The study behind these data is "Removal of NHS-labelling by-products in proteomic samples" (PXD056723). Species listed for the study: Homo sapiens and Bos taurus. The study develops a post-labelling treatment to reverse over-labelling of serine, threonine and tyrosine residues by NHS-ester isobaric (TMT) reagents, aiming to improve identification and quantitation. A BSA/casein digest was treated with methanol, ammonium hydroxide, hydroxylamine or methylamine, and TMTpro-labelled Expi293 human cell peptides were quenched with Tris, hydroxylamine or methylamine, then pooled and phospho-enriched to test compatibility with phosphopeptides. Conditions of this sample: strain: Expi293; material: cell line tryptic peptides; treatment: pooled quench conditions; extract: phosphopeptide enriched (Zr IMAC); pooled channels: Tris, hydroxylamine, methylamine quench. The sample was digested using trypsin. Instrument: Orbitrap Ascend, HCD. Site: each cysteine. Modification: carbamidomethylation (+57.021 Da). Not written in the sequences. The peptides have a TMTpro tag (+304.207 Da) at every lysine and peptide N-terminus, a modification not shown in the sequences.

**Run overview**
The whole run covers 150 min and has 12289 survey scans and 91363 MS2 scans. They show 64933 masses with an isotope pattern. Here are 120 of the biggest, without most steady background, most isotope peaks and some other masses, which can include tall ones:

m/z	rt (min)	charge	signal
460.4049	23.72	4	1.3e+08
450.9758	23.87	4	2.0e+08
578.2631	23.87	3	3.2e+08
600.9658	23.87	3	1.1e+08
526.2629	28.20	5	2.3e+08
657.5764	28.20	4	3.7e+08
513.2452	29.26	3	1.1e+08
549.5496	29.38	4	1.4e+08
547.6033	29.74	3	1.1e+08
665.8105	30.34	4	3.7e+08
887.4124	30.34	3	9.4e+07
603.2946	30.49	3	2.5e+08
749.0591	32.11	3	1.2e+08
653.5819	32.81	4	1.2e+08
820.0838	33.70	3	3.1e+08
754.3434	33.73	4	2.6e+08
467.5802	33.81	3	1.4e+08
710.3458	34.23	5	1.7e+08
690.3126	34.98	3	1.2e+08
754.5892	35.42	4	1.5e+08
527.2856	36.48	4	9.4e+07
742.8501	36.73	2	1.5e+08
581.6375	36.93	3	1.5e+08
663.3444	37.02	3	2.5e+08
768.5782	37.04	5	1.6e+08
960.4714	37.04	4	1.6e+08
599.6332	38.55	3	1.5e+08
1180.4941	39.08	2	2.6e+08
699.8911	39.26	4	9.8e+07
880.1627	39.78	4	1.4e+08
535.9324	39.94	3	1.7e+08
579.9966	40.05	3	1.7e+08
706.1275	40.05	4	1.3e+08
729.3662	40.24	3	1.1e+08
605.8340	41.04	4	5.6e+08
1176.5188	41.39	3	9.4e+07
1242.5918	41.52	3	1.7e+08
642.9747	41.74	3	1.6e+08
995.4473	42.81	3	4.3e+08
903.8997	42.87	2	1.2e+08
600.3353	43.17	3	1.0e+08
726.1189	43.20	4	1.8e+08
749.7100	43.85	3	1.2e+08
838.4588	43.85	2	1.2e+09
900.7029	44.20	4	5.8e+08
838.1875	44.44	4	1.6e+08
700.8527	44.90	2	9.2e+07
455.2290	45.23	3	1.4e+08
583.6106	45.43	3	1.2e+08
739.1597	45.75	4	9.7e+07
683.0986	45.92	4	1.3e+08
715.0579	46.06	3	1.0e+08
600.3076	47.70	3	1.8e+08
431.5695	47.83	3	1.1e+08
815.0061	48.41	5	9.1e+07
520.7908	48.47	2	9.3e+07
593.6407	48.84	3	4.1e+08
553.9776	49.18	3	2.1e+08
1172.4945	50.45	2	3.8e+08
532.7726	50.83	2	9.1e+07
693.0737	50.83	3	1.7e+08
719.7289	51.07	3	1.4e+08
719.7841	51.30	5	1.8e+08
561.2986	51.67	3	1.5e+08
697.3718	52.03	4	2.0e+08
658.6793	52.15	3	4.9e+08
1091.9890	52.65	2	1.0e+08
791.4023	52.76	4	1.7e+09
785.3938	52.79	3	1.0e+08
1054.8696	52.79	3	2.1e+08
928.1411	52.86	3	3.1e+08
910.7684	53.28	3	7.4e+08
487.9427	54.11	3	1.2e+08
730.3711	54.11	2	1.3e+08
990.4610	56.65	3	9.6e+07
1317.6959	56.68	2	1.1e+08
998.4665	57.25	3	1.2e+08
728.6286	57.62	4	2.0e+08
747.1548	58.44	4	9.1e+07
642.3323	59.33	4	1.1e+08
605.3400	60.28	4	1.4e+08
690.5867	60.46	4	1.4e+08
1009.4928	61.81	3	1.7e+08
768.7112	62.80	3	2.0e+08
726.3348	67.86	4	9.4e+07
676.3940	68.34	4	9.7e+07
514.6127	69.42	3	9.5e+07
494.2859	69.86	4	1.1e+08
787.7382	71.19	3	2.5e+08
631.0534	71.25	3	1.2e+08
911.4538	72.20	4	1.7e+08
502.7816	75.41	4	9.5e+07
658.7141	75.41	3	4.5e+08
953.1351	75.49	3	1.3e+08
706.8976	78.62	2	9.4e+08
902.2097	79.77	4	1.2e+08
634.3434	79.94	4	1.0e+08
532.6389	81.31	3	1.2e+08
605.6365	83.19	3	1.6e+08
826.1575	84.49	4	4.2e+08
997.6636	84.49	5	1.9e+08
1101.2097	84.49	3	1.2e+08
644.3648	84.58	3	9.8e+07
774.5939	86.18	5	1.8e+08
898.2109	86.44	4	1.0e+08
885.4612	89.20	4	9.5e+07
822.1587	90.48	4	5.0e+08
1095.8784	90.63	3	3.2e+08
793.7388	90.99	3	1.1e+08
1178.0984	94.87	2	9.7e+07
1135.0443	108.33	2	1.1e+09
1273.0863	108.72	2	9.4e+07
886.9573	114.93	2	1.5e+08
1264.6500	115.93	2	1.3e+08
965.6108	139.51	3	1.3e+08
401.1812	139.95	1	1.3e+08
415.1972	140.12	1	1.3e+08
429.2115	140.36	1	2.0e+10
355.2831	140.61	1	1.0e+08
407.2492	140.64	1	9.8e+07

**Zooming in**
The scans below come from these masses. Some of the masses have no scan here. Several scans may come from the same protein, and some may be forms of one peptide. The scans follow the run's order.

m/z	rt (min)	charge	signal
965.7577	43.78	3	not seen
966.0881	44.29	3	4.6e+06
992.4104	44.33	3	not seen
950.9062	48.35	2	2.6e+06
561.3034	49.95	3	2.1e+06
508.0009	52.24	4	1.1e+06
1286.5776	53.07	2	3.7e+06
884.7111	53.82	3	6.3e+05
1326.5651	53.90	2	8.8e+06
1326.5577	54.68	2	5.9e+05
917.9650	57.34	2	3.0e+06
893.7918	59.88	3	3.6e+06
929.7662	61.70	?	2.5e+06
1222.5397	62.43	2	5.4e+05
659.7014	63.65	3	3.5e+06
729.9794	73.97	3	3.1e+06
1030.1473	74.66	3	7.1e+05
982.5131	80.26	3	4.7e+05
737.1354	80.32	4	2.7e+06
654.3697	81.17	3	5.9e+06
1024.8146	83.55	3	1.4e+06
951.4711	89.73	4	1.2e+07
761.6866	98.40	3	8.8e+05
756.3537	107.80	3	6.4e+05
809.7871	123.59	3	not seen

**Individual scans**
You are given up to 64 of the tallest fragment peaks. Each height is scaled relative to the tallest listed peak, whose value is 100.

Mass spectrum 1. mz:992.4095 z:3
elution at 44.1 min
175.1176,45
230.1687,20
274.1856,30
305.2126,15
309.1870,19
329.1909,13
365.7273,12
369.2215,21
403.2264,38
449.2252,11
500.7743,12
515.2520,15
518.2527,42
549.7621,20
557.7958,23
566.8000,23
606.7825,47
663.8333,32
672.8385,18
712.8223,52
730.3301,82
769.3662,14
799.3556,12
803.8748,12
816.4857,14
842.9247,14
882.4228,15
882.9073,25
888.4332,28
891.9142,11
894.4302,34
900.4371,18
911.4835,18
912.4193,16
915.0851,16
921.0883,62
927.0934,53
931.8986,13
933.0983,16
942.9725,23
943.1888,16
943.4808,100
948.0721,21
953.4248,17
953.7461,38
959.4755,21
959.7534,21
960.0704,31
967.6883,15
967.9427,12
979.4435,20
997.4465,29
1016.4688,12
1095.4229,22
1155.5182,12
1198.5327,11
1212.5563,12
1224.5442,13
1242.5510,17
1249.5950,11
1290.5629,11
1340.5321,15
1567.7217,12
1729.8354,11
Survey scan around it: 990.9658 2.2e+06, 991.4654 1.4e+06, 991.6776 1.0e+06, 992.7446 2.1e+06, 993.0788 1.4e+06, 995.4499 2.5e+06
Labelled peaks: y1 +R at 175.1176, y2 +V at 274.1856, y3 +E at 403.2264, y4 +D at 518.2527, y6 +PD at 730.3301, y9 +PTS(ph) at 1095.4229, y12 +SGT at 1340.5321, y7-H3PO4 at 799.3556, y9-H3PO4 at 997.4465, y11-H3PO4 at 1155.5182, y12-H3PO4 at 1242.5510, y15-H3PO4 at 1567.7217, b3-H3PO4(2+) at 309.1870, b4-H3PO4(2+) at 365.7273, b5-H3PO4(2+) at 449.2252, b7-H3PO4(2+) at 549.7621, b8-H3PO4 at 1212.5563, b8-H3PO4(2+) at 606.7825, b10-H3PO4(2+) at 712.8223, b11-H3PO4(2+) at 769.3662, b14-H3PO4(2+) at 891.9142, b14-H2O(2+) at 931.8986, precursor-H3PO4(3+) at 959.7534, intact tag at 305.2126
Peptide: S(ph)RSLS(ph)NSNPDISGTPTS(ph)PDDEVR [45%]; else S(ph)RSLSNS(ph)NPDISGTPTS(ph)PDDEVR [20%]; else SRS(ph)LS(ph)NSNPDISGTPTS(ph)PDDEVR [20%]; else SRS(ph)LSNS(ph)NPDISGTPTS(ph)PDDEVR [10%]
Localization is not certain.

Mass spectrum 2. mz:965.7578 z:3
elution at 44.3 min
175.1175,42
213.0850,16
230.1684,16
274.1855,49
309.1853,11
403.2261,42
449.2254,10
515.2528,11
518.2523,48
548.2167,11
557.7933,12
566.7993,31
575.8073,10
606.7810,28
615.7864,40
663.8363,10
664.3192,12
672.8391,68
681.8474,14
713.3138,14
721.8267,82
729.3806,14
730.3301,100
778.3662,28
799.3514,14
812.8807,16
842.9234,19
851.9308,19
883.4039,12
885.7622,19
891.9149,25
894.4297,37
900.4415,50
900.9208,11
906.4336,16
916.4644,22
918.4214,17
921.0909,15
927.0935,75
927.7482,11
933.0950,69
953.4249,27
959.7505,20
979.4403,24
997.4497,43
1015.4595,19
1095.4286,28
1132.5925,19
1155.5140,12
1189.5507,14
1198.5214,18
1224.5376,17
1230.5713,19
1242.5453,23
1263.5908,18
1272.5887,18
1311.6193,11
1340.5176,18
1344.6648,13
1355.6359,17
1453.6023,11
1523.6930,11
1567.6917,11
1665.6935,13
Labelled peaks: y1 +R at 175.1175, y2 +V at 274.1855, y3 +E at 403.2261, y4 +D at 518.2523, y6 +PD at 730.3301, y9 +PTS(ph) at 1095.4286, y9(2+) at 548.2167, y12 +SGT at 1340.5176, y13 +I at 1453.6023, y15 +PD at 1665.6935, b6(2+) at 515.2528, b8 +SN at 1230.5713, b8(2+) at 615.7864, b9(2+) +P at 664.3192, b10(2+) +D at 721.8267, b11(2+) +I at 778.3662, b14(2+) +SGT at 900.9208, y6-NH3 at 713.3138, y7-H3PO4 at 799.3514, y9-H3PO4 at 997.4497, y11-H3PO4 at 1155.5140, y12-H3PO4 at 1242.5453, y13-H3PO4 at 1355.6359, y15-H3PO4 at 1567.6917, b3-H3PO4(2+) at 309.1853, b5-H2O(2+) at 449.2254, b8-H3PO4 at 1132.5925, b8-H3PO4(2+) at 566.7993, b8-H2O(2+) at 606.7810, b10-H3PO4 at 1344.6648, b10-H3PO4(2+) at 672.8391, b11-H3PO4(2+) at 729.3806, b12-H2O(2+) at 812.8807, b14-H3PO4(2+) at 851.9308, b14-H2O(2+) at 891.9149, precursor-H3PO4(3+) at 933.0950, precursor-H2O(3+) at 959.7505, int PD at 213.0850
Peptide: S(ph)RSLSNSNPDISGTPTS(ph)PDDEVR [75%]; else SRS(ph)LSNSNPDISGTPTS(ph)PDDEVR [20%]
Localization is not certain.

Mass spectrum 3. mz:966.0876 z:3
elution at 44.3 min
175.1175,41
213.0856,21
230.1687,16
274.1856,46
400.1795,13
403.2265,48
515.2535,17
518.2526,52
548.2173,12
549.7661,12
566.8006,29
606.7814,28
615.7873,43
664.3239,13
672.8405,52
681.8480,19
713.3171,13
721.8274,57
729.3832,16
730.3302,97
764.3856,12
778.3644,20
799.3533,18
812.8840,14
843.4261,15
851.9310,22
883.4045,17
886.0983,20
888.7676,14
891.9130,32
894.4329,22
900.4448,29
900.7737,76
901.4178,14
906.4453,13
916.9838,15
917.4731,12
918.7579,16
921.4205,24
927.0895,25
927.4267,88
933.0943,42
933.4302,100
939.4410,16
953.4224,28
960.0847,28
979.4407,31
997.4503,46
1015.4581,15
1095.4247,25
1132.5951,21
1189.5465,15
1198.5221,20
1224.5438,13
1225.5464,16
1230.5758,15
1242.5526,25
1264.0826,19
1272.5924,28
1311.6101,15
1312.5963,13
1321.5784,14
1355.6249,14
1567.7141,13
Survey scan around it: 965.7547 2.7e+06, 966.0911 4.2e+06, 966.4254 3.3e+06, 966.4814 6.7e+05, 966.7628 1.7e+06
Labelled peaks: y1 +R at 175.1175, y2 +V at 274.1856, y3 +E at 403.2265, y4 +D at 518.2526, y6 +PD at 730.3302, y9 +PTS(ph) at 1095.4247, y9(2+) at 548.2173, b6(2+) at 515.2535, b8 +SN at 1230.5758, b8(2+) at 615.7873, b10(2+) +PD at 721.8274, b11(2+) +I at 778.3644, y7-H3PO4 at 799.3533, y7-H3PO4(2+) at 400.1795, y9-H3PO4 at 997.4503, y12-H3PO4 at 1242.5526, y13-H3PO4 at 1355.6249, y15-H3PO4 at 1567.7141, b7-H2O(2+) at 549.7661, b8-H3PO4 at 1132.5951, b8-H3PO4(2+) at 566.8006, b8-H2O(2+) at 606.7814, b10-H3PO4(2+) at 672.8405, b11-H3PO4(2+) at 729.3832, b12-H2O(2+) at 812.8840, b14-H3PO4(2+) at 851.9310, b14-H2O(2+) at 891.9130, precursor-H3PO4(3+) at 933.0943, precursor-NH3(3+) at 960.0847, int PD at 213.0856, precursor-H3PO4(3+) isotope at 933.4302
Peptide: S(ph)RSLSNSNPDISGTPTS(ph)PDDEVR selected as M+1 [45%]; else SRSLS(ph)NSNPDISGTPTS(ph)PDDEVR selected as M+1 [30%]; else SRS(ph)LSNSNPDISGTPTS(ph)PDDEVR selected as M+1 [20%]
Localization is not certain.

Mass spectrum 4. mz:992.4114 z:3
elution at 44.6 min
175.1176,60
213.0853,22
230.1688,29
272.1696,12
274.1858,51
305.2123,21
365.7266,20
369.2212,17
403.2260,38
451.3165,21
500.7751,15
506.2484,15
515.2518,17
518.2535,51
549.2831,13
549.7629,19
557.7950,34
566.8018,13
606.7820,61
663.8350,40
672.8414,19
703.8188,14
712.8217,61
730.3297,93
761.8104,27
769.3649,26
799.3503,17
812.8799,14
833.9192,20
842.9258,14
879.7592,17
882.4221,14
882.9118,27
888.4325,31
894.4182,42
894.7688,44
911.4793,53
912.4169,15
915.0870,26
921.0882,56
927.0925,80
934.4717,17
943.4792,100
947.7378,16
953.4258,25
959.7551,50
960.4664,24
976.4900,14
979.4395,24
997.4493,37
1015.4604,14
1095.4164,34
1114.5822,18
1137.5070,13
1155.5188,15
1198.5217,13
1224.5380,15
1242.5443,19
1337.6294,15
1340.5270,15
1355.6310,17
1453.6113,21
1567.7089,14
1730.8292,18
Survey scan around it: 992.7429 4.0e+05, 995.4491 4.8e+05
Labelled peaks: y1 +R at 175.1176, y2 +V at 274.1858, y3 +E at 403.2260, y4 +D at 518.2535, y6 +PD at 730.3297, y9 +PTS(ph) at 1095.4164, y12 +SGT at 1340.5270, y13 +I at 1453.6113, b6(2+) at 515.2518, b10(2+) at 761.8104, y7-H3PO4 at 799.3503, y9-H3PO4 at 997.4493, y11-H3PO4 at 1155.5188, y12-H3PO4 at 1242.5443, y13-H3PO4 at 1355.6310, y15-H3PO4 at 1567.7089, b4-H3PO4(2+) at 365.7266, b6-H2O(2+) at 506.2484, b7-H3PO4(2+) at 549.7629, b8-H3PO4(2+) at 606.7820, b10-H3PO4(2+) at 712.8217, b11-H3PO4(2+) at 769.3649, b12-H3PO4(2+) at 812.8799, precursor-H3PO4(3+) at 959.7551, int PD at 213.0853, intact tag at 305.2123
Peptide: S(ph)RSLSNS(ph)NPDISGTPTS(ph)PDDEVR [45%]; else S(ph)RSLS(ph)NSNPDISGTPTS(ph)PDDEVR [25%]; else SRS(ph)LSNS(ph)NPDISGTPTS(ph)PDDEVR [15%]; else SRS(ph)LS(ph)NSNPDISGTPTS(ph)PDDEVR [5%]
Localization is not certain.

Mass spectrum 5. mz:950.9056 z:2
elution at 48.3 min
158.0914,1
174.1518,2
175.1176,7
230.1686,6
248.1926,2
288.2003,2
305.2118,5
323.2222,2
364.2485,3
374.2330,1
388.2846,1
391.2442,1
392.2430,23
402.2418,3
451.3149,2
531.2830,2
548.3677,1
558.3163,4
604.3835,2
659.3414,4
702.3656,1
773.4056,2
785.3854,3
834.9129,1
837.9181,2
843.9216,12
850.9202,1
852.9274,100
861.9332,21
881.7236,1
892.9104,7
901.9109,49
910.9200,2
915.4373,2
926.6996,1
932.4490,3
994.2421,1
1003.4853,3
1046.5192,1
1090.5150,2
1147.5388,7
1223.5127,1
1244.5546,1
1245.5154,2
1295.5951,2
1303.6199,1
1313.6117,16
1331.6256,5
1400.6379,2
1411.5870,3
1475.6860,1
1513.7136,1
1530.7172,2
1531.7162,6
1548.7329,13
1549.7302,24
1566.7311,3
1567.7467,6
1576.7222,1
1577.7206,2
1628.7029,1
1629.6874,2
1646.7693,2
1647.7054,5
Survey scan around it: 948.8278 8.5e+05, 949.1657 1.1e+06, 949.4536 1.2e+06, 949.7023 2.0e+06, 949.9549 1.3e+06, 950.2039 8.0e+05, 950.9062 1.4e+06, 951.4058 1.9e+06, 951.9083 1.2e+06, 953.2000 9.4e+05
Labelled peaks: y1 +R at 175.1176, y2 +L at 288.2003, y3 +N at 402.2418, y4 +E at 531.2830, y5 +Q at 659.3414, y11 at 1245.5154, y1-NH3 at 158.0914, y7-H3PO4 at 785.3854, y8-H3PO4 at 932.4490, y9-H3PO4 at 1003.4853, y10-H3PO4 at 1090.5150, y11-H3PO4 at 1147.5388, y13-H3PO4 at 1331.6256, y13-H2O at 1411.5870, b3-H3PO4 at 558.3163, b5-H3PO4 at 702.3656, b6-H3PO4 at 773.4056, b13-H3PO4 at 1628.7029, precursor-H3PO4(2+) at 901.9109, intact tag at 305.2118
Peptide: S(ph)PSGSAFGS(ph)QENLR [50%]; else SPS(ph)GSAFGS(ph)QENLR [50%]
Localization is not certain.

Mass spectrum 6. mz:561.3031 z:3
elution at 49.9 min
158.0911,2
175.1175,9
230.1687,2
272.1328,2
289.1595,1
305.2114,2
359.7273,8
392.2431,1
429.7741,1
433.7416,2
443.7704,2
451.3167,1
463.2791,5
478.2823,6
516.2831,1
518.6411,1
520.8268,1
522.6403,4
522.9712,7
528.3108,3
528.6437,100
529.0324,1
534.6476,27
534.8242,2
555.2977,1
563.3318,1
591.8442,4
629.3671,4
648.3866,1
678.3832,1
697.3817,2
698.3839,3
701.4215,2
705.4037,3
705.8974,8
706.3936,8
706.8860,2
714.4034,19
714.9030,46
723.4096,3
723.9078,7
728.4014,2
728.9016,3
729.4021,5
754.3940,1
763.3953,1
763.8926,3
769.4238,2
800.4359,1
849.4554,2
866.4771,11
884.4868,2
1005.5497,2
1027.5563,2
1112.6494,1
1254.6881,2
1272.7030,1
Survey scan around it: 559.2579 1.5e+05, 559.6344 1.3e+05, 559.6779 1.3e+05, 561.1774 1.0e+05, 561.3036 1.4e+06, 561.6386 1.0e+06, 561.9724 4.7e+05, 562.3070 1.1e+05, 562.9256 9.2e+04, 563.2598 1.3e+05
Labelled peaks: y1 +R at 175.1175, y2 +N at 289.1595, y4 +NL at 516.2831, y5 +L at 629.3671, b1 +S at 392.2431, b2 +A at 463.2791, b4(2+) +VR at 359.7273, b6(2+) +PA at 443.7704, b11(2+) at 754.3940, y1-NH3 at 158.0911, y2-NH3 at 272.1328, y6-H3PO4 at 698.3839, y7-H3PO4 at 769.4238, y8-H3PO4 at 866.4771, y8-H3PO4(2+) at 433.7416, b4-NH3 at 701.4215, b7-H3PO4(2+) at 478.2823, b8-H3PO4(2+) at 534.8242, b9-H3PO4(2+) at 591.8442, b10-H3PO4(2+) at 648.3866, b11-H3PO4(2+) at 705.4037, precursor-H3PO4(3+) at 528.6437, precursor-H2O(3+) at 555.2977, intact tag at 305.2114
Peptide: SAVRPAS(ph)LNLNR [99%]

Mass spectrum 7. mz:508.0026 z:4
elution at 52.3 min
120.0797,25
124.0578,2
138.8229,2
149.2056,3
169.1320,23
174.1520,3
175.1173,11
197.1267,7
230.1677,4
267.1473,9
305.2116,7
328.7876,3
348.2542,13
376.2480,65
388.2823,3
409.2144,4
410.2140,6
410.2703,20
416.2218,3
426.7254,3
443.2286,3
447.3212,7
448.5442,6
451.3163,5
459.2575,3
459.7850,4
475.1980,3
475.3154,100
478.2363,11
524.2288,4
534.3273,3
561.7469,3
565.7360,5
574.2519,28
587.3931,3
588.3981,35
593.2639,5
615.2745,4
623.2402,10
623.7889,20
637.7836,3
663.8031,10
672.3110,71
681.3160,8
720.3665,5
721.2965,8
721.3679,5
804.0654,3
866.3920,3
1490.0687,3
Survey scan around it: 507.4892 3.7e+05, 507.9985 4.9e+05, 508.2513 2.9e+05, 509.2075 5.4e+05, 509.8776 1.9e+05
Labelled peaks: y1 +R at 175.1173, y3 +FS at 409.2144, y9(2+) at 623.2402, y11(2+) +PV at 721.2965, b1 +A at 376.2480, b2 +V at 475.3154, b3 +L at 588.3981, y4-H3PO4 at 478.2363, y5-H3PO4 at 593.2639, y9-H3PO4(2+) at 574.2519, y10-H3PO4(2+) at 623.7889, y11-H3PO4(2+) at 672.3110, a1 at 348.2542, a2 at 447.3212, int PV-CO at 169.1320, int PV at 197.1267, Imm-F at 120.0797, intact tag at 305.2116
Peptide: AVLPVTCHRDS(ph)FSR [90%]; else AVLPVTCHRDSFS(ph)R [10%]
Localization is not certain.

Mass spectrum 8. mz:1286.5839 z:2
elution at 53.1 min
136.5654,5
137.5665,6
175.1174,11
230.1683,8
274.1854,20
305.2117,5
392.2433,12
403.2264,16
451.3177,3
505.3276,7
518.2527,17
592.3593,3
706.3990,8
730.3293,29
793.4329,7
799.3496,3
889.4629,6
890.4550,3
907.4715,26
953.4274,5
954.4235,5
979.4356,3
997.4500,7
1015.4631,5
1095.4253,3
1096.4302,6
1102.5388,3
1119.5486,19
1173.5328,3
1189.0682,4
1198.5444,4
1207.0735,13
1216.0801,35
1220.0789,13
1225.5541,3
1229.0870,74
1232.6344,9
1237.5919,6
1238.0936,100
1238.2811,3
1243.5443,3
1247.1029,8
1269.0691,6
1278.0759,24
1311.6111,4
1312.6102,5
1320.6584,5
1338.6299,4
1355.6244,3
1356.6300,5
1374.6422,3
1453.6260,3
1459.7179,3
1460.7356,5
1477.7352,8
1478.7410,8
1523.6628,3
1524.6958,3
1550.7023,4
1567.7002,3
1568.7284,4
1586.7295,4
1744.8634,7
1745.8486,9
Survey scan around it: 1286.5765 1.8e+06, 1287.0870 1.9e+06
Labelled peaks: y1 +R at 175.1174, y2 +V at 274.1854, y3 +E at 403.2264, y4 +D at 518.2527, y6 +PD at 730.3293, y9 +PTS(ph) at 1095.4253, b1 +S at 392.2433, b2 +L at 505.3276, b3 +S at 592.3593, b4 +N at 706.3990, b5 +S at 793.4329, b6 +N at 907.4715, b8 +PD at 1119.5486, b9 +I at 1232.6344, b12 +SGT at 1477.7352, y7-H3PO4 at 799.3496, y9-H3PO4 at 997.4500, y13-H3PO4 at 1355.6244, y15-H3PO4 at 1567.7002, b6-H2O at 889.4629, b6-NH3 at 890.4550, b12-H2O at 1459.7179, b15-H3PO4 at 1744.8634, precursor-H3PO4(2+) at 1237.5919, precursor-NH3(2+) at 1278.0759, intact tag at 305.2117, y13-H3PO4 isotope at 1356.6300, b12 isotope at 1478.7410
Peptide: SLSNSNPDISGTPTS(ph)PDDEVR [95%]

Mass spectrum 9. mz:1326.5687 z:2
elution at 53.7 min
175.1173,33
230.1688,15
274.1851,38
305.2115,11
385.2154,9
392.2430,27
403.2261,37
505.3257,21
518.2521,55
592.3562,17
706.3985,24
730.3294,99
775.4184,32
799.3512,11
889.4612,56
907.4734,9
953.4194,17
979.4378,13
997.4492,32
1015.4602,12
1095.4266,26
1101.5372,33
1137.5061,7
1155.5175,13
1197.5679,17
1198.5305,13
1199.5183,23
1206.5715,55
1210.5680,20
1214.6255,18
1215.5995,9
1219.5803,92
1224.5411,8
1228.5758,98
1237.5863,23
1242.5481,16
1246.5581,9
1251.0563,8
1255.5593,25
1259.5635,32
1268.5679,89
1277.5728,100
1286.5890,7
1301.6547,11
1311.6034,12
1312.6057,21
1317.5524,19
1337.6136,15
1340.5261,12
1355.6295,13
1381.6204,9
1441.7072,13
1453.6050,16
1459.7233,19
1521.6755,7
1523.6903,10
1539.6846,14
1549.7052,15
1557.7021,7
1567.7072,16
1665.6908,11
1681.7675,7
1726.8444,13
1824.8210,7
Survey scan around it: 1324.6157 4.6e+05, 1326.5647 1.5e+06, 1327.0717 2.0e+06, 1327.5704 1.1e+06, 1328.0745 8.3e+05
Against scan 8, this peptide measures about 79.97 Da heavier. Recurring here: scan 8's b3, b4, y1, y2, y3, y4, y6 and y9. Shifted by that mass: scan 8's b8 to 1199.5183, b9 to 1312.6057, b12 to 1557.7021.
Labelled peaks: y1 +R at 175.1173, y2 +V at 274.1851, y3 +E at 403.2261, y4 +D at 518.2521, y6 +PD at 730.3294, y9 +PTS(ph) at 1095.4266, y12 +SGT at 1340.5261, y13 +I at 1453.6050, y15 +PD at 1665.6908, b1 +S at 392.2430, b2 +L at 505.3257, b3 +S at 592.3562, b4 +N at 706.3985, b8 at 1199.5183, b9 +I at 1312.6057, b12 +SGT at 1557.7021, y3-H2O at 385.2154, y7-H3PO4 at 799.3512, y9-H3PO4 at 997.4492, y11-H3PO4 at 1155.5175, y12-H3PO4 at 1242.5481, y13-H3PO4 at 1355.6295, y15-H3PO4 at 1567.7072, b5-H3PO4 at 775.4184, b6-H3PO4 at 889.4612, b8-H3PO4 at 1101.5372, b9-H3PO4 at 1214.6255, b10-H3PO4 at 1301.6547, b10-H2O at 1381.6204, b12-H3PO4 at 1459.7233, b12-H2O at 1539.6846, b15-H3PO4 at 1824.8210, precursor-H3PO4(2+) at 1277.5728, precursor-H2O(2+) at 1317.5524, intact tag at 305.2115
Peptide: SLSNS(ph)NPDISGTPTS(ph)PDDEVR [98%]

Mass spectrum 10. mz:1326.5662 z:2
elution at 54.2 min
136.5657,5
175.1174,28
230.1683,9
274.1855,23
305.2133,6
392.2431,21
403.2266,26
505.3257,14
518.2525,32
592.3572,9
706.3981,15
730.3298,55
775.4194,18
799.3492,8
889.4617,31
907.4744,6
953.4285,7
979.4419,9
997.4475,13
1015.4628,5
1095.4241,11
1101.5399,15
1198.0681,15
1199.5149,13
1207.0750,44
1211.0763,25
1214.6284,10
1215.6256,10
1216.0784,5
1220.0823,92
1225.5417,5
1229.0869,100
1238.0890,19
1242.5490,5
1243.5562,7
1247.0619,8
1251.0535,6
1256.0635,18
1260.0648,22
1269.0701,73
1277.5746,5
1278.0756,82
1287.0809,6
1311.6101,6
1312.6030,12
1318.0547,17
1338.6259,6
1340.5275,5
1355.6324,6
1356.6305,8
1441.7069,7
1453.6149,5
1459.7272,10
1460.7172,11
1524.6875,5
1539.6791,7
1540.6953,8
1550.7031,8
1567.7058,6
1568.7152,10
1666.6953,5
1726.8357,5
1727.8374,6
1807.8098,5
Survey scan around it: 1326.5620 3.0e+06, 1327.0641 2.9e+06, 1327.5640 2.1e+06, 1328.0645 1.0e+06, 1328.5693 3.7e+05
The same precursor as scan 9 and at about the same time. Shared peaks include scan 9's y1, y2, y3, y4, y6, y9, y12 and y13.
Labelled peaks: y1 +R at 175.1174, y2 +V at 274.1855, y3 +E at 403.2266, y4 +D at 518.2525, y6 +PD at 730.3298, y9 +PTS(ph) at 1095.4241, y12 +SGT at 1340.5275, y13 +I at 1453.6149, b1 +S at 392.2431, b2 +L at 505.3257, b3 +S at 592.3572, b4 +N at 706.3981, b8 at 1199.5149, b9 +I at 1312.6030, y7-H3PO4 at 799.3492, y9-H3PO4 at 997.4475, y12-H3PO4 at 1242.5490, y13-H3PO4 at 1355.6324, y15-H3PO4 at 1567.7058, b5-H3PO4 at 775.4194, b6-H3PO4 at 889.4617, b8-H3PO4 at 1101.5399, b9-H3PO4 at 1214.6284, b12-H3PO4 at 1459.7272, b12-H2O at 1539.6791, precursor-H3PO4(2+) at 1277.5746, precursor-NH3(2+) at 1318.0547, intact tag at 305.2133, b9-H3PO4 isotope at 1215.6256, y12-H3PO4 isotope at 1243.5562, y13-H3PO4 isotope at 1356.6305, b12-H2O isotope at 1540.6953, y15-H3PO4 isotope at 1568.7152
Peptide: SLSNS(ph)NPDISGTPTS(ph)PDDEVR [98%]

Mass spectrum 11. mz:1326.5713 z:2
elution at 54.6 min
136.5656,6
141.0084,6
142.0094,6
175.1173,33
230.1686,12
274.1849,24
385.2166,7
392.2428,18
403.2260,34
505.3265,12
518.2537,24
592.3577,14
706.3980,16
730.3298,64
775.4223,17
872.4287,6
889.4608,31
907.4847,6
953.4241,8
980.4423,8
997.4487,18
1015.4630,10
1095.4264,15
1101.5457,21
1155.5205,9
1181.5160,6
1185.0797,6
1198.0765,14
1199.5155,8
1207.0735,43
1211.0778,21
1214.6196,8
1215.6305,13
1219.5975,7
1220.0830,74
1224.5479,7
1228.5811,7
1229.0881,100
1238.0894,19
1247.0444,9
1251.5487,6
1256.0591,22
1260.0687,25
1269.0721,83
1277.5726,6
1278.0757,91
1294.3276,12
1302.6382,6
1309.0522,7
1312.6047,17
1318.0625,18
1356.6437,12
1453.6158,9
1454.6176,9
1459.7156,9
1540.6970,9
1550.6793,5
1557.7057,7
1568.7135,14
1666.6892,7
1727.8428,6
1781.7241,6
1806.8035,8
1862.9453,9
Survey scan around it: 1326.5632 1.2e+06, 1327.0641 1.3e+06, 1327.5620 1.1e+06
The same precursor as scan 9. Recurring here: that scan's b12, y1, y2, y3, y4, y6, y9 and y13.
Labelled peaks: y1 +R at 175.1173, y2 +V at 274.1849, y3 +E at 403.2260, y4 +D at 518.2537, y6 +PD at 730.3298, y9 +PTS(ph) at 1095.4264, y13 at 1453.6158, b1 +S at 392.2428, b2 +L at 505.3265, b3 +S at 592.3577, b4 +N at 706.3980, b8 at 1199.5155, b9 +I at 1312.6047, b12 +SGT at 1557.7057, y3-H2O at 385.2166, y9-H3PO4 at 997.4487, y11-H3PO4 at 1155.5205, b5-H3PO4 at 775.4223, b6-H3PO4 at 889.4608, b8-H3PO4 at 1101.5457, b8-H2O at 1181.5160, b9-H3PO4 at 1214.6196, b12-H3PO4 at 1459.7156, precursor-H3PO4(2+) at 1277.5726, y13 isotope at 1454.6176
Peptide: SLSNS(ph)NPDISGTPTS(ph)PDDEVR [95%]

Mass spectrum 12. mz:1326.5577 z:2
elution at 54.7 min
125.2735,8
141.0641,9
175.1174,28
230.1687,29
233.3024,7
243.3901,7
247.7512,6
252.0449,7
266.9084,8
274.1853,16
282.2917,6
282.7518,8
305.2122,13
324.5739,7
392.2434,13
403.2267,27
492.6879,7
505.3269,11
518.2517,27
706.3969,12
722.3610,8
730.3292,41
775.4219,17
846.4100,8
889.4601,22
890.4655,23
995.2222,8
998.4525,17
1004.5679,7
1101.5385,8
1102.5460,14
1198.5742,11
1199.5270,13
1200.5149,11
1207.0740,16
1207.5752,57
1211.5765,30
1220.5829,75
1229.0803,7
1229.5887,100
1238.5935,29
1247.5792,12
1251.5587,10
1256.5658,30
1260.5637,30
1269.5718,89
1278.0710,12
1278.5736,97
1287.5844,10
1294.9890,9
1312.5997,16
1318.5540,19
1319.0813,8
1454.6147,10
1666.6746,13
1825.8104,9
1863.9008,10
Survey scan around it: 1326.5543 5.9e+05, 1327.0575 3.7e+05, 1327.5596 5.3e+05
Same precursor as scan 10. Shared peaks include that scan's b4, b8, b9, y1, y2, y3, y4 and y6.
Labelled peaks: y1 +R at 175.1174, y2 +V at 274.1853, y3 +E at 403.2267, y4 +D at 518.2517, y6 +PD at 730.3292, b1 +S at 392.2434, b2 +L at 505.3269, b4 +SN at 706.3969, b8 at 1199.5270, b9 +I at 1312.5997, b5-H3PO4 at 775.4219, b6-H3PO4 at 889.4601, b8-H3PO4 at 1101.5385, intact tag at 305.2122, b6-H3PO4 isotope at 890.4655
Peptide: SLSNS(ph)NPDISGTPTS(ph)PDDEVR [75%]; else SLSNS(ph)NPDISGT(ph)PTSPDDEVR [10%]; else SLSNS(ph)NPDIS(ph)GTPTSPDDEVR [5%]
Localization is not certain.

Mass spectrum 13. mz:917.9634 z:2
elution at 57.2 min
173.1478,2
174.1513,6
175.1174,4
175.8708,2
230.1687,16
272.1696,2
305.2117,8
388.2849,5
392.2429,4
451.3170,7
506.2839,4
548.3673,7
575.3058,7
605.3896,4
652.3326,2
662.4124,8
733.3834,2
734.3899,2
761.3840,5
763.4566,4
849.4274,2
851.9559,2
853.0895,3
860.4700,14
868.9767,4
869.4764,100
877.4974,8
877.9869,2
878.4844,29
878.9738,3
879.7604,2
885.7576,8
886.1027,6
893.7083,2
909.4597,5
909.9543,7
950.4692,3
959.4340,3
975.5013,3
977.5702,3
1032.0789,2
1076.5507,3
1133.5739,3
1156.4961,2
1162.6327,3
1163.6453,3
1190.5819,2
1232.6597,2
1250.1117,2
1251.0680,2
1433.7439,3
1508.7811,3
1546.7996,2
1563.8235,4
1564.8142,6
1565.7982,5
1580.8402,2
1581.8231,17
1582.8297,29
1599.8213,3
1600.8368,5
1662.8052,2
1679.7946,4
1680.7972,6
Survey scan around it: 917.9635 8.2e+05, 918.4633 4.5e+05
Labelled peaks: y1 +K at 451.3170, y2 +P at 548.3673, y3 +G at 605.3896, y4 +G at 662.4124, y5 +T at 763.4566, y6 +N at 877.4974, y8 +WV at 1162.6327, b1 +S at 392.2429, b2 +N at 506.2839, y6-NH3 at 860.4700, b3-H3PO4 at 575.3058, b4-H3PO4 at 761.3840, b7-NH3 at 1156.4961, precursor-H3PO4(2+) at 868.9767, intact tag at 305.2117, y8 isotope at 1163.6453
Peptide: SNS(ph)WVNTGGPK [99%]

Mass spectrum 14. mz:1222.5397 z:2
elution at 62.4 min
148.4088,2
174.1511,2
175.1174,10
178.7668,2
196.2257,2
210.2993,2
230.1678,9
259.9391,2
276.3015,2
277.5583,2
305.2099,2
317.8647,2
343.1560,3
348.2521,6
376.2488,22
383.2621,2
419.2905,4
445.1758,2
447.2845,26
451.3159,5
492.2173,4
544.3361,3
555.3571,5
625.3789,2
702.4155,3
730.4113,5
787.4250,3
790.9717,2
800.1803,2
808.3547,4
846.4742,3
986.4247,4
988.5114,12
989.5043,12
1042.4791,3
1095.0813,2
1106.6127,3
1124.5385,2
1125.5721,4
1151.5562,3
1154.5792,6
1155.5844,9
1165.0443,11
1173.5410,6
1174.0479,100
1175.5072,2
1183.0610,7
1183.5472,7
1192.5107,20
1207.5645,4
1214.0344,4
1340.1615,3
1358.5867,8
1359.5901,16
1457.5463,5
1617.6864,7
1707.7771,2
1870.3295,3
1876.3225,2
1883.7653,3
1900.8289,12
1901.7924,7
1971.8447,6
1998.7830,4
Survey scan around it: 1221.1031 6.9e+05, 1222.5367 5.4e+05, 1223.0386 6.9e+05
Labelled peaks: y1 +R at 175.1174, y4 +AMD at 492.2173, y7 +STQ at 808.3547, y11 at 1192.5107, b1 +A at 376.2488, b2 +A at 447.2845, b3 +P at 544.3361, b4 +W at 730.4113, b5 +G at 787.4250, b7 +SN at 988.5114, y13-H3PO4 at 1358.5867, b9-H3PO4 at 1154.5792, a1 at 348.2521, a2 at 419.2905, a4 at 702.4155, precursor-H3PO4(2+) at 1173.5410, precursor-NH3(2+) at 1214.0344, int WGSN at 445.1758, intact tag at 305.2099, b9-H3PO4 isotope at 1155.5844
Peptide: AAPWGSNPS(ph)PSAESTQAMDR [90%]

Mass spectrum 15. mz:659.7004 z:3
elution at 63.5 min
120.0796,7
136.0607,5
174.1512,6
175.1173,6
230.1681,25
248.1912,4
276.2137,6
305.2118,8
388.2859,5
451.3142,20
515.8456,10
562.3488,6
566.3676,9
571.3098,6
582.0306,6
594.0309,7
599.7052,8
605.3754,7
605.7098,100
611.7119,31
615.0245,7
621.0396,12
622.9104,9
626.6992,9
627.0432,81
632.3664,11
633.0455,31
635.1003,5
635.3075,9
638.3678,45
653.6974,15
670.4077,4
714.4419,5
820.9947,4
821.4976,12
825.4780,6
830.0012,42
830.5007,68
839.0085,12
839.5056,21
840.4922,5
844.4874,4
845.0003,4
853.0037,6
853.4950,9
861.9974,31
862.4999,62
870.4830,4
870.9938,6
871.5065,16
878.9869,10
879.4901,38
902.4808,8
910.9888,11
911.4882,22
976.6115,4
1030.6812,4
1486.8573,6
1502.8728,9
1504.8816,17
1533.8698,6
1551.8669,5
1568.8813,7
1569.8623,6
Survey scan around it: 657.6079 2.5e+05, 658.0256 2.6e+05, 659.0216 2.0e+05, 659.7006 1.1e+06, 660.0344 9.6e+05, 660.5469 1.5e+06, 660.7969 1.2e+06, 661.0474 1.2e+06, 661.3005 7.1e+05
Labelled peaks: y1 +K at 451.3142, y3 +FK at 1030.6812, y3(2+) at 515.8456, y4(2+) +T at 566.3676, y5(2+) +L at 622.9104, y7-H3PO4(2+) at 714.4419, b3-H3PO4 at 635.3075, precursor-H3PO4(3+) at 627.0432, precursor-CH4SO(3+) at 638.3678, precursor-H2O(3+) at 653.6974, Imm-F at 120.0796, intact tag at 305.2118
Peptide: M(ox)NS(ph)LTFKK [99%]

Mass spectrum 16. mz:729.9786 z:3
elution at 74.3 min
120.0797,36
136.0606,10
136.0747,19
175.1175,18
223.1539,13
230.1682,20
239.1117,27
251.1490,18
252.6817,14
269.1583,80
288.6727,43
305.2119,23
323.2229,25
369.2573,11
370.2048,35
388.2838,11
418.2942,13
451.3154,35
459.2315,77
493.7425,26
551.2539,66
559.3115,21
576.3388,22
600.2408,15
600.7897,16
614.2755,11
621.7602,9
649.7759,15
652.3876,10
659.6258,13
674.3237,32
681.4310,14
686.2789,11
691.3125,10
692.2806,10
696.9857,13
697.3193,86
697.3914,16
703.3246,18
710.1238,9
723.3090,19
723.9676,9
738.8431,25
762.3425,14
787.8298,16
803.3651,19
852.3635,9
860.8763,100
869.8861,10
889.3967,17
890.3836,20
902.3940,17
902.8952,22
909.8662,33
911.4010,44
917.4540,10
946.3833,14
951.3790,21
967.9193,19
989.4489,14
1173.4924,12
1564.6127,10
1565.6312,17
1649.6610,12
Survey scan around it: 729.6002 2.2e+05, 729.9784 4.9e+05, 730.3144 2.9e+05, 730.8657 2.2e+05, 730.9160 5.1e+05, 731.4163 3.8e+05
Labelled peaks: y2 +HL at 269.1583, y3 +T at 370.2048, y5 +ED at 614.2755, y7 +FE at 890.3836, y8 +V at 989.4489, b2 +RD at 576.3388, b2(2+) at 288.6727, b5 +PED at 917.4540, b5(2+) at 459.2315, b7(2+) +S(ph)D at 600.2408, b8(2+) +V at 649.7759, b9(2+) +F at 723.3090, b10(2+) +E at 787.8298, b12(2+) +ED at 909.8662, y2-H2O at 251.1490, y10-H3PO4 at 1173.4924, b2-NH3 at 559.3115, b6-H3PO4(2+) at 493.7425, b7-H3PO4(2+) at 551.2539, b8-H3PO4(2+) at 600.7897, b9-H3PO4(2+) at 674.3237, b10-H3PO4(2+) at 738.8431, b11-H3PO4(2+) at 803.3651, b12-H3PO4(2+) at 860.8763, b13-H3PO4(2+) at 911.4010, b13-H2O(2+) at 951.3790, precursor-H3PO4(3+) at 697.3193, precursor-H2O(3+) at 723.9676, int TH at 239.1117, Imm-F at 120.0797, intact tag at 305.2119
Peptide: RDPEDS(ph)DVFEEDTHL [99%]

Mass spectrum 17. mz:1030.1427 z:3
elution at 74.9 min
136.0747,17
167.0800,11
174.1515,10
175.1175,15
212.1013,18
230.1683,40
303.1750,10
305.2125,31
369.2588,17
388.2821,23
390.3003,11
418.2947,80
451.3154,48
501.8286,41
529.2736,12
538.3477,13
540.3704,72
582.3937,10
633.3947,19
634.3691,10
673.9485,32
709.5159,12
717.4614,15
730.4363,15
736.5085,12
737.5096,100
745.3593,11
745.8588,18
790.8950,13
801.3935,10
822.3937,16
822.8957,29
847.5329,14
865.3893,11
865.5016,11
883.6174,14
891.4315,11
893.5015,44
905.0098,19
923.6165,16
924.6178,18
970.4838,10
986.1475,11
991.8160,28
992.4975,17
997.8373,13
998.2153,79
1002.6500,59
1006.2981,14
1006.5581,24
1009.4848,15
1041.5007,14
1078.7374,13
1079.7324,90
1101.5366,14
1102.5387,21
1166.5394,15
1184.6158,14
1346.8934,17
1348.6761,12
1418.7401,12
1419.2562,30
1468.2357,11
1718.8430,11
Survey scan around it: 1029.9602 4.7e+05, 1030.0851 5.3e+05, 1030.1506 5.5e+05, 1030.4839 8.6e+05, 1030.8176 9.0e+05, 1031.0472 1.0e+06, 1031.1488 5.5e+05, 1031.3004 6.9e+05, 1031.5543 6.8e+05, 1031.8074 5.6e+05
Labelled peaks: y1 +R at 175.1175, y7 at 865.3893, y15(2+) at 745.3593, y17(2+) +PG at 822.3937, b1 +L at 418.2947, b4 +PNT at 730.4363, b5 +Y at 893.5015, y7-CH4SO at 801.3935, y11-CH4SO at 1101.5366, a1 at 390.3003, a5 at 865.5016, Imm-Y at 136.0747, intact tag at 305.2125, y15(2+) isotope at 745.8588, y17(2+) isotope at 822.8957
Peptide: LPNTYPNSSS(ph)PGPGGLGGSVHYATM(ox)AR [40%]; else LPNTYPNS(ph)SSPGPGGLGGSVHYATM(ox)AR [30%]; else LPNTYPNSS(ph)SPGPGGLGGSVHYATM(ox)AR [20%]
Localization is not certain.

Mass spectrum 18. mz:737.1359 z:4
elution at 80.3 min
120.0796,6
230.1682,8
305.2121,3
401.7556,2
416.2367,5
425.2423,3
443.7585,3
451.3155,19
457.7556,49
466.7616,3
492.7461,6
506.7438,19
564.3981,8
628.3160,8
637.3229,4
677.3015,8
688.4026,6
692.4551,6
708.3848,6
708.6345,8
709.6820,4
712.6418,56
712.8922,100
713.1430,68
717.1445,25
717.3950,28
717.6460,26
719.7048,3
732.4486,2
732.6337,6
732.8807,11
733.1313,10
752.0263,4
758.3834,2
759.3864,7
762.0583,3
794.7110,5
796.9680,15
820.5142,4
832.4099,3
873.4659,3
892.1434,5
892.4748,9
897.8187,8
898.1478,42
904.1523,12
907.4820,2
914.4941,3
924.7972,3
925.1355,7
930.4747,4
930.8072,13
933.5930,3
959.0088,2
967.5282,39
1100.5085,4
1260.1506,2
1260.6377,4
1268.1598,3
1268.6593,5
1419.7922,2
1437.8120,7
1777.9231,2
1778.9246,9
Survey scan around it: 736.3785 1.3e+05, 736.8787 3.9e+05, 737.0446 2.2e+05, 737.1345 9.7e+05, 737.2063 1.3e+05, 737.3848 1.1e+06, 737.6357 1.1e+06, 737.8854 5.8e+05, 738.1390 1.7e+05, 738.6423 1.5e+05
Labelled peaks: y1 +K at 451.3155, y2 +I at 564.3981, y3 +Q at 692.4551, y4 +Q at 820.5142, y5 +I at 933.5930, y9(2+) at 732.4486, y10(2+) +E at 796.9680, y13(2+) +PED at 967.5282, b5(2+) at 416.2367, b6(2+) +T(ph) at 506.7438, b9(2+) +PED at 677.3015, b16(3+) at 752.0263, b17(3+) +Q at 794.7110, b18(3+) +I at 832.4099, y13-NH3(2+) at 959.0088, b6-H3PO4(2+) at 457.7556, b9-H3PO4(2+) at 628.3160, precursor-H3PO4(4+) at 712.6418, precursor-H2O(4+) at 732.6337, precursor-NH3(4+) at 732.8807, Imm-F at 120.0796, intact tag at 305.2121, precursor-H3PO4(4+) isotope at 712.8922, precursor-H3PO4(4+) 2nd isotope at 713.1430, precursor-NH3(4+) isotope at 733.1313
Peptide: AQNGRT(ph)PEDERNLFIQQIK [99%]

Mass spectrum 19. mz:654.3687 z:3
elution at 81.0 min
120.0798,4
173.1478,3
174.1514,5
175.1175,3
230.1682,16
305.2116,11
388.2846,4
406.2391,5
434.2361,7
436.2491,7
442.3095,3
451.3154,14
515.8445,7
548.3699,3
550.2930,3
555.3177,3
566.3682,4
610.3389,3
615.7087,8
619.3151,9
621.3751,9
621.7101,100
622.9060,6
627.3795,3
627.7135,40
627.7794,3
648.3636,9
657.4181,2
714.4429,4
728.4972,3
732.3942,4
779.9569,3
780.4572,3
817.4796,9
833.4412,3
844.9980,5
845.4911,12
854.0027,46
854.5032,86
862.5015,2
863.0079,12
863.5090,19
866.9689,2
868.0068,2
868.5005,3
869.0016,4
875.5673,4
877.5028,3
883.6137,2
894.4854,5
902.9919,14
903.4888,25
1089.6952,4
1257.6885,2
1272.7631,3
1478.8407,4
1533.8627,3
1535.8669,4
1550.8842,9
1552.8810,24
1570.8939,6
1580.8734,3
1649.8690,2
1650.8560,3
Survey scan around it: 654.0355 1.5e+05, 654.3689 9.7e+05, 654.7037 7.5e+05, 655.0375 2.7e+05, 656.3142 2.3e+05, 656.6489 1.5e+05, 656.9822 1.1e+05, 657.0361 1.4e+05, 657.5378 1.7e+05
Against scan 15, the neutral mass is about 16.00 Da lighter. Recurring here: that scan's y1, y3(2+), y4(2+) and y5(2+).
Labelled peaks: y1 +K at 451.3154, y2 +K at 883.6137, y2(2+) at 442.3095, y3(2+) +F at 515.8445, y4(2+) +T at 566.3682, y5(2+) +L at 622.9060, b1 +M at 436.2491, b2 +N at 550.2930, y6-H3PO4(2+) at 657.4181, y7-H3PO4(2+) at 714.4429, b3-H3PO4 at 619.3151, b4-H3PO4 at 732.3942, b5-H3PO4 at 833.4412, precursor-H3PO4(3+) at 621.7101, precursor-H2O(3+) at 648.3636, Imm-F at 120.0798, intact tag at 305.2116
Peptide: MNS(ph)LTFKK [99%]

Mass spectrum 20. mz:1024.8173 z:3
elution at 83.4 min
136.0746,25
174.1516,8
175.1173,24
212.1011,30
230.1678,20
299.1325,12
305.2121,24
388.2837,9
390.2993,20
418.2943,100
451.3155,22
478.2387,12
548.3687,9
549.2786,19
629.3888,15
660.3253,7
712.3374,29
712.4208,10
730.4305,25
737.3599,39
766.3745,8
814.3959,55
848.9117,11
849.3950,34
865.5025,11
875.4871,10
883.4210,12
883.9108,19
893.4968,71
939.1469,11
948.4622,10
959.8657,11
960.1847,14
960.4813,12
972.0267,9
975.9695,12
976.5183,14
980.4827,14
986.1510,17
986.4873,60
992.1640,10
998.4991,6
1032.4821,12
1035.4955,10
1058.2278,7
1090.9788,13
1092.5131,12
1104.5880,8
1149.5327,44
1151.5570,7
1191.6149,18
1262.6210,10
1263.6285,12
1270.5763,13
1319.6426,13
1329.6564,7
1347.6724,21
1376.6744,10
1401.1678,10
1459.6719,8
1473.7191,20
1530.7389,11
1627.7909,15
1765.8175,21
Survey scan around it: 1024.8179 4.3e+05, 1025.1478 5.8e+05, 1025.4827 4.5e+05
Labelled peaks: y1 +R at 175.1173, y4 +TMA at 478.2387, y5 +A at 549.2786, y6 +Y at 712.3374, y7 +H at 849.3950, y8 +V at 948.4622, y9 +S at 1035.4955, y10 +G at 1092.5131, y11 +G at 1149.5327, y12 +L at 1262.6210, y13 +G at 1319.6426, y13(2+) at 660.3253, y14 +G at 1376.6744, y15 +P at 1473.7191, y15(2+) at 737.3599, y16 +G at 1530.7389, y17 +P at 1627.7909, y17(2+) at 814.3959, b1 +L at 418.2943, b3 +PN at 629.3888, b4 +T at 730.4305, b5 +Y at 893.4968, b7 +PN at 1104.5880, b8 +S at 1191.6149, y18-H3PO4(2+) at 848.9117, b4-H2O at 712.4208, b5-H2O at 875.4871, b10-H3PO4 at 1347.6724, a1 at 390.2993, a5 at 865.5025, precursor-H3PO4(3+) at 992.1640, int PN at 212.1011, int PNS at 299.1325, Imm-Y at 136.0746, intact tag at 305.2121, y12 isotope at 1263.6285
Peptide: LPNTYPNSSS(ph)PGPGGLGGSVHYATMAR [95%]

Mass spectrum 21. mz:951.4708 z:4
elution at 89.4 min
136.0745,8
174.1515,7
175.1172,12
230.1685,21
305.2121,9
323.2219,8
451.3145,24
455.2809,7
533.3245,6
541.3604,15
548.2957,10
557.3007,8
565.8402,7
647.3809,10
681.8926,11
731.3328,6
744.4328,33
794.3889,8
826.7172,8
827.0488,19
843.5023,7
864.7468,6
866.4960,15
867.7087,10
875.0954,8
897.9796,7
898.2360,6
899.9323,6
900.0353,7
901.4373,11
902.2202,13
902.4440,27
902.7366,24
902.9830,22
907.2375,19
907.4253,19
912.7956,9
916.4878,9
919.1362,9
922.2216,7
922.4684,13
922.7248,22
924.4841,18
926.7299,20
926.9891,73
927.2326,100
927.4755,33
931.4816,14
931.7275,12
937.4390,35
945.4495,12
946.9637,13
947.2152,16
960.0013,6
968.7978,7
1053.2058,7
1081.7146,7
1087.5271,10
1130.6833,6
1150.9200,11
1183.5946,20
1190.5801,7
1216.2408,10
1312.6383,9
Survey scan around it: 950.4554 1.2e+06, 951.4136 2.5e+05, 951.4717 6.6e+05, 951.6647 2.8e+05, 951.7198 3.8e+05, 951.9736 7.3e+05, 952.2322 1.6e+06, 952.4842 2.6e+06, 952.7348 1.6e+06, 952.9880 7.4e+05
Labelled peaks: y1 +R at 175.1172, y9 at 731.3328, y11 +GL at 901.4373, y20(2+) at 937.4390, b3(2+) +KGD at 455.2809, b5(2+) +GV at 533.3245, b7(2+) +LD at 647.3809, b8-H3PO4(2+) at 681.8926, b12-H2O(2+) at 899.9323, b13-H3PO4(2+) at 916.4878, precursor-H2O(4+) at 946.9637, intact tag at 305.2121, precursor-H2O(4+) isotope at 947.2152
Peptide: KGDGVLDS(ph)PDSGLPPSPSPSHWGLAAGGGGGER [85%]

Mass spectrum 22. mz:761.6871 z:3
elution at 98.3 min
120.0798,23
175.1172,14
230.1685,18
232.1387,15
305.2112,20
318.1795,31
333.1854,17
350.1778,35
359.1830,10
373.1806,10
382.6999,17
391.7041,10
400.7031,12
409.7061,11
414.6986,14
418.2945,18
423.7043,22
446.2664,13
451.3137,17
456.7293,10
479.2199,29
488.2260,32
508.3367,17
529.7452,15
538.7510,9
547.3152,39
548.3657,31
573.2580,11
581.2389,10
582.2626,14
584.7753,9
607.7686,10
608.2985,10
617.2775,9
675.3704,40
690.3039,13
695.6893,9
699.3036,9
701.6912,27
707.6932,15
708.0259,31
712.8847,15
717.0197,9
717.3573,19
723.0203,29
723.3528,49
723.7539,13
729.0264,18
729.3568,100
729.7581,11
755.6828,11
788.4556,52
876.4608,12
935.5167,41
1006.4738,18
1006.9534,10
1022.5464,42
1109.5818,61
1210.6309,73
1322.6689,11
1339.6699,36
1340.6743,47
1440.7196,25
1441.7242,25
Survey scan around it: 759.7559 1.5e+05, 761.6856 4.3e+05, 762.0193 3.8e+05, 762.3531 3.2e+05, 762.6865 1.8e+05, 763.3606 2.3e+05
Labelled peaks: y1 +R at 175.1172, y2 +G at 232.1387, y3 +T at 333.1854, y4 +L at 446.2664, y5 +T at 547.3152, y6 +Q at 675.3704, y7 +L at 788.4556, y8 +F at 935.5167, y9 +S at 1022.5464, y10 +S at 1109.5818, y11 +T at 1210.6309, y12 +E at 1339.6699, y13 +T at 1440.7196, b3-H3PO4 at 608.2985, b4-H3PO4(2+) at 373.1806, b5-H3PO4(2+) at 423.7043, b6-H3PO4(2+) at 488.2260, b7-H3PO4(2+) at 538.7510, b8-H3PO4(2+) at 582.2626, precursor-H3PO4(3+) at 729.0264, precursor-H2O(3+) at 755.6828, Imm-F at 120.0798, intact tag at 305.2112, y12 isotope at 1340.6743, y13 isotope at 1441.7242
Peptide: M(ox)S(ph)SHTETSSFLQTLTGR [55%]; else M(ox)SS(ph)HTETSSFLQTLTGR [40%]
Localization is not certain.

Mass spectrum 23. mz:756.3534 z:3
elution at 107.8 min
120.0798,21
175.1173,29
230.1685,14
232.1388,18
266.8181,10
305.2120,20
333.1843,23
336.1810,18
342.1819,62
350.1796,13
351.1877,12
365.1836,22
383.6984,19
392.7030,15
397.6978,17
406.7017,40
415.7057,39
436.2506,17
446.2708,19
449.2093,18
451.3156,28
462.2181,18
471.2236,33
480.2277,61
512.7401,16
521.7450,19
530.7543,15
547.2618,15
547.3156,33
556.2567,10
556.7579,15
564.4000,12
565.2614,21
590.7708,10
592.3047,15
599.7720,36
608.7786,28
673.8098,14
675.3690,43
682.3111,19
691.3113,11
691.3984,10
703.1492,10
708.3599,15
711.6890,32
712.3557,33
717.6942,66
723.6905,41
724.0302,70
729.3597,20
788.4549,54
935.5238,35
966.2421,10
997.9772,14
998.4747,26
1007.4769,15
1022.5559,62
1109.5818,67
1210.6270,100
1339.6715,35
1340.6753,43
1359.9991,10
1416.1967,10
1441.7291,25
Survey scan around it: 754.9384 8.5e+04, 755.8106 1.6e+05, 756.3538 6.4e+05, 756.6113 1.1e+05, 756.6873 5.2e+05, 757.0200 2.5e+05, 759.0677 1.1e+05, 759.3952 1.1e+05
Labelled peaks: y1 +R at 175.1173, y2 +G at 232.1388, y3 +T at 333.1843, y4 +L at 446.2708, y5 +T at 547.3156, y6 +Q at 675.3690, y7 +L at 788.4549, y8 +F at 935.5238, y9 +S at 1022.5559, y10 +S at 1109.5818, y11 +T at 1210.6270, y12 +E at 1339.6715, b1 +M at 436.2506, y13-NH3(2+) at 712.3557, b3-H3PO4 at 592.3047, b4-H3PO4 at 729.3597, b4-H3PO4(2+) at 365.1836, b5-H3PO4(2+) at 415.7057, b6-H3PO4(2+) at 480.2277, b7-H3PO4(2+) at 530.7543, b10-H3PO4(2+) at 691.3113, b16-H3PO4(2+) at 997.9772, precursor-H3PO4(3+) at 723.6905, Imm-F at 120.0798, intact tag at 305.2120, precursor-H3PO4(3+) isotope at 724.0302, b16-H3PO4(2+) isotope at 998.4747, y12 isotope at 1340.6753
Peptide: MS(ph)SHTETSSFLQTLTGR [60%]; else MSS(ph)HTETSSFLQTLTGR [40%]
Localization is not certain.

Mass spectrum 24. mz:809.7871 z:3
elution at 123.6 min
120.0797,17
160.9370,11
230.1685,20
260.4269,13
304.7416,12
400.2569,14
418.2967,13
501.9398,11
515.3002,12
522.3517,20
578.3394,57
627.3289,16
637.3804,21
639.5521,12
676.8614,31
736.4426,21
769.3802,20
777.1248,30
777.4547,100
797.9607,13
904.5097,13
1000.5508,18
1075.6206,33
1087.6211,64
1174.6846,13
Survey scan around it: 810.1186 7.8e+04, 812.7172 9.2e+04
Labelled peaks: y2 +AK at 522.3517, y3 +D at 637.3804, y4 +V at 736.4426, y7 +PEL at 1075.6206, y8 +V at 1174.6846, b8(2+) at 627.3289, b9(2+) +V at 676.8614, b5-H3PO4(2+) at 400.2569, b8-H3PO4(2+) at 578.3394, b14-H3PO4(2+) at 904.5097, precursor-H3PO4(3+) at 777.1248
Peptide: VGRLS(ph)LQDVPELVDAK [90%]

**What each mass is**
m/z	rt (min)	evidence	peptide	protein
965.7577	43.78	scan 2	S(ph)RSLSNSNPDISGTPTS(ph)PDDEVR (site uncertain)	DOCK7
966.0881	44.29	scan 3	S(ph)RSLSNSNPDISGTPTS(ph)PDDEVR selected as M+1 (site uncertain)	DOCK7
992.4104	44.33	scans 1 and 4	S(ph)RSLS(ph)NSNPDISGTPTS(ph)PDDEVR (site uncertain)	DOCK7
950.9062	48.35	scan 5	S(ph)PSGSAFGS(ph)QENLR (site uncertain)	DOCK7
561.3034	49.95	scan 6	SAVRPAS(ph)LNLNR	DOCK7
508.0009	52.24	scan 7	AVLPVTCHRDS(ph)FSR (site uncertain)	DOCK7
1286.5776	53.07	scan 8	SLSNSNPDISGTPTS(ph)PDDEVR	DOCK7
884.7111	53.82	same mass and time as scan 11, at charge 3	SLSNS(ph)NPDISGTPTS(ph)PDDEVR	DOCK7
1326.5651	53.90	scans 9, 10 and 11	SLSNS(ph)NPDISGTPTS(ph)PDDEVR	DOCK7
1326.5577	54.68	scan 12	SLSNS(ph)NPDISGTPTS(ph)PDDEVR (site uncertain)	DOCK7
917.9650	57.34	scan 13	SNS(ph)WVNTGGPK	DOCK7
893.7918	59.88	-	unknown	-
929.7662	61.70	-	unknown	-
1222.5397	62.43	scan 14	AAPWGSNPS(ph)PSAESTQAMDR	DOCK7
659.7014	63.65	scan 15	M(ox)NS(ph)LTFKK	DOCK7
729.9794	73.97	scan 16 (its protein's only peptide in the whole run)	RDPEDS(ph)DVFEEDTHL	PODXL2 (rests on one peptide)
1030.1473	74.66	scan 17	LPNTYPNSSS(ph)PGPGGLGGSVHYATM(ox)AR (site uncertain)	DOCK7
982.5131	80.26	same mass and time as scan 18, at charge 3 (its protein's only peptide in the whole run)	AQNGRT(ph)PEDERNLFIQQIK	ATF3 (rests on one peptide)
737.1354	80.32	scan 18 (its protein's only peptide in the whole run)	AQNGRT(ph)PEDERNLFIQQIK	ATF3 (rests on one peptide)
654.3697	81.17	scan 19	MNS(ph)LTFKK	DOCK7
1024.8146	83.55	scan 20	LPNTYPNSSS(ph)PGPGGLGGSVHYATMAR	DOCK7
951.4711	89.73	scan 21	KGDGVLDS(ph)PDSGLPPSPSPSHWGLAAGGGGGER	RFLNB
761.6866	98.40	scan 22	M(ox)S(ph)SHTETSSFLQTLTGR (site uncertain)	DOCK7
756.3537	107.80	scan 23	MS(ph)SHTETSSFLQTLTGR (site uncertain)	DOCK7
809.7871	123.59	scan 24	VGRLS(ph)LQDVPELVDAK	RFLNB

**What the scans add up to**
- Scans 1, 2, 3, 4, 5, 6, 7, 8, 9, 10, 11, 12, 13, 14, 15, 17, 19, 20, 22 and 23: 10 peptides of Dedicator of cytokinesis protein 7 (DOCK7, Q96N67). These scans cover residues 855-916, 927-957, 962-978, 1381-1388, 1430-1443 and 2119-2132 of its 2140 residues.
- Scans 21 and 24: 2 peptides of Refilin-B (RFLNB, Q8N5W9). These scans cover residues 2-17 and 19-51 of its 214 residues.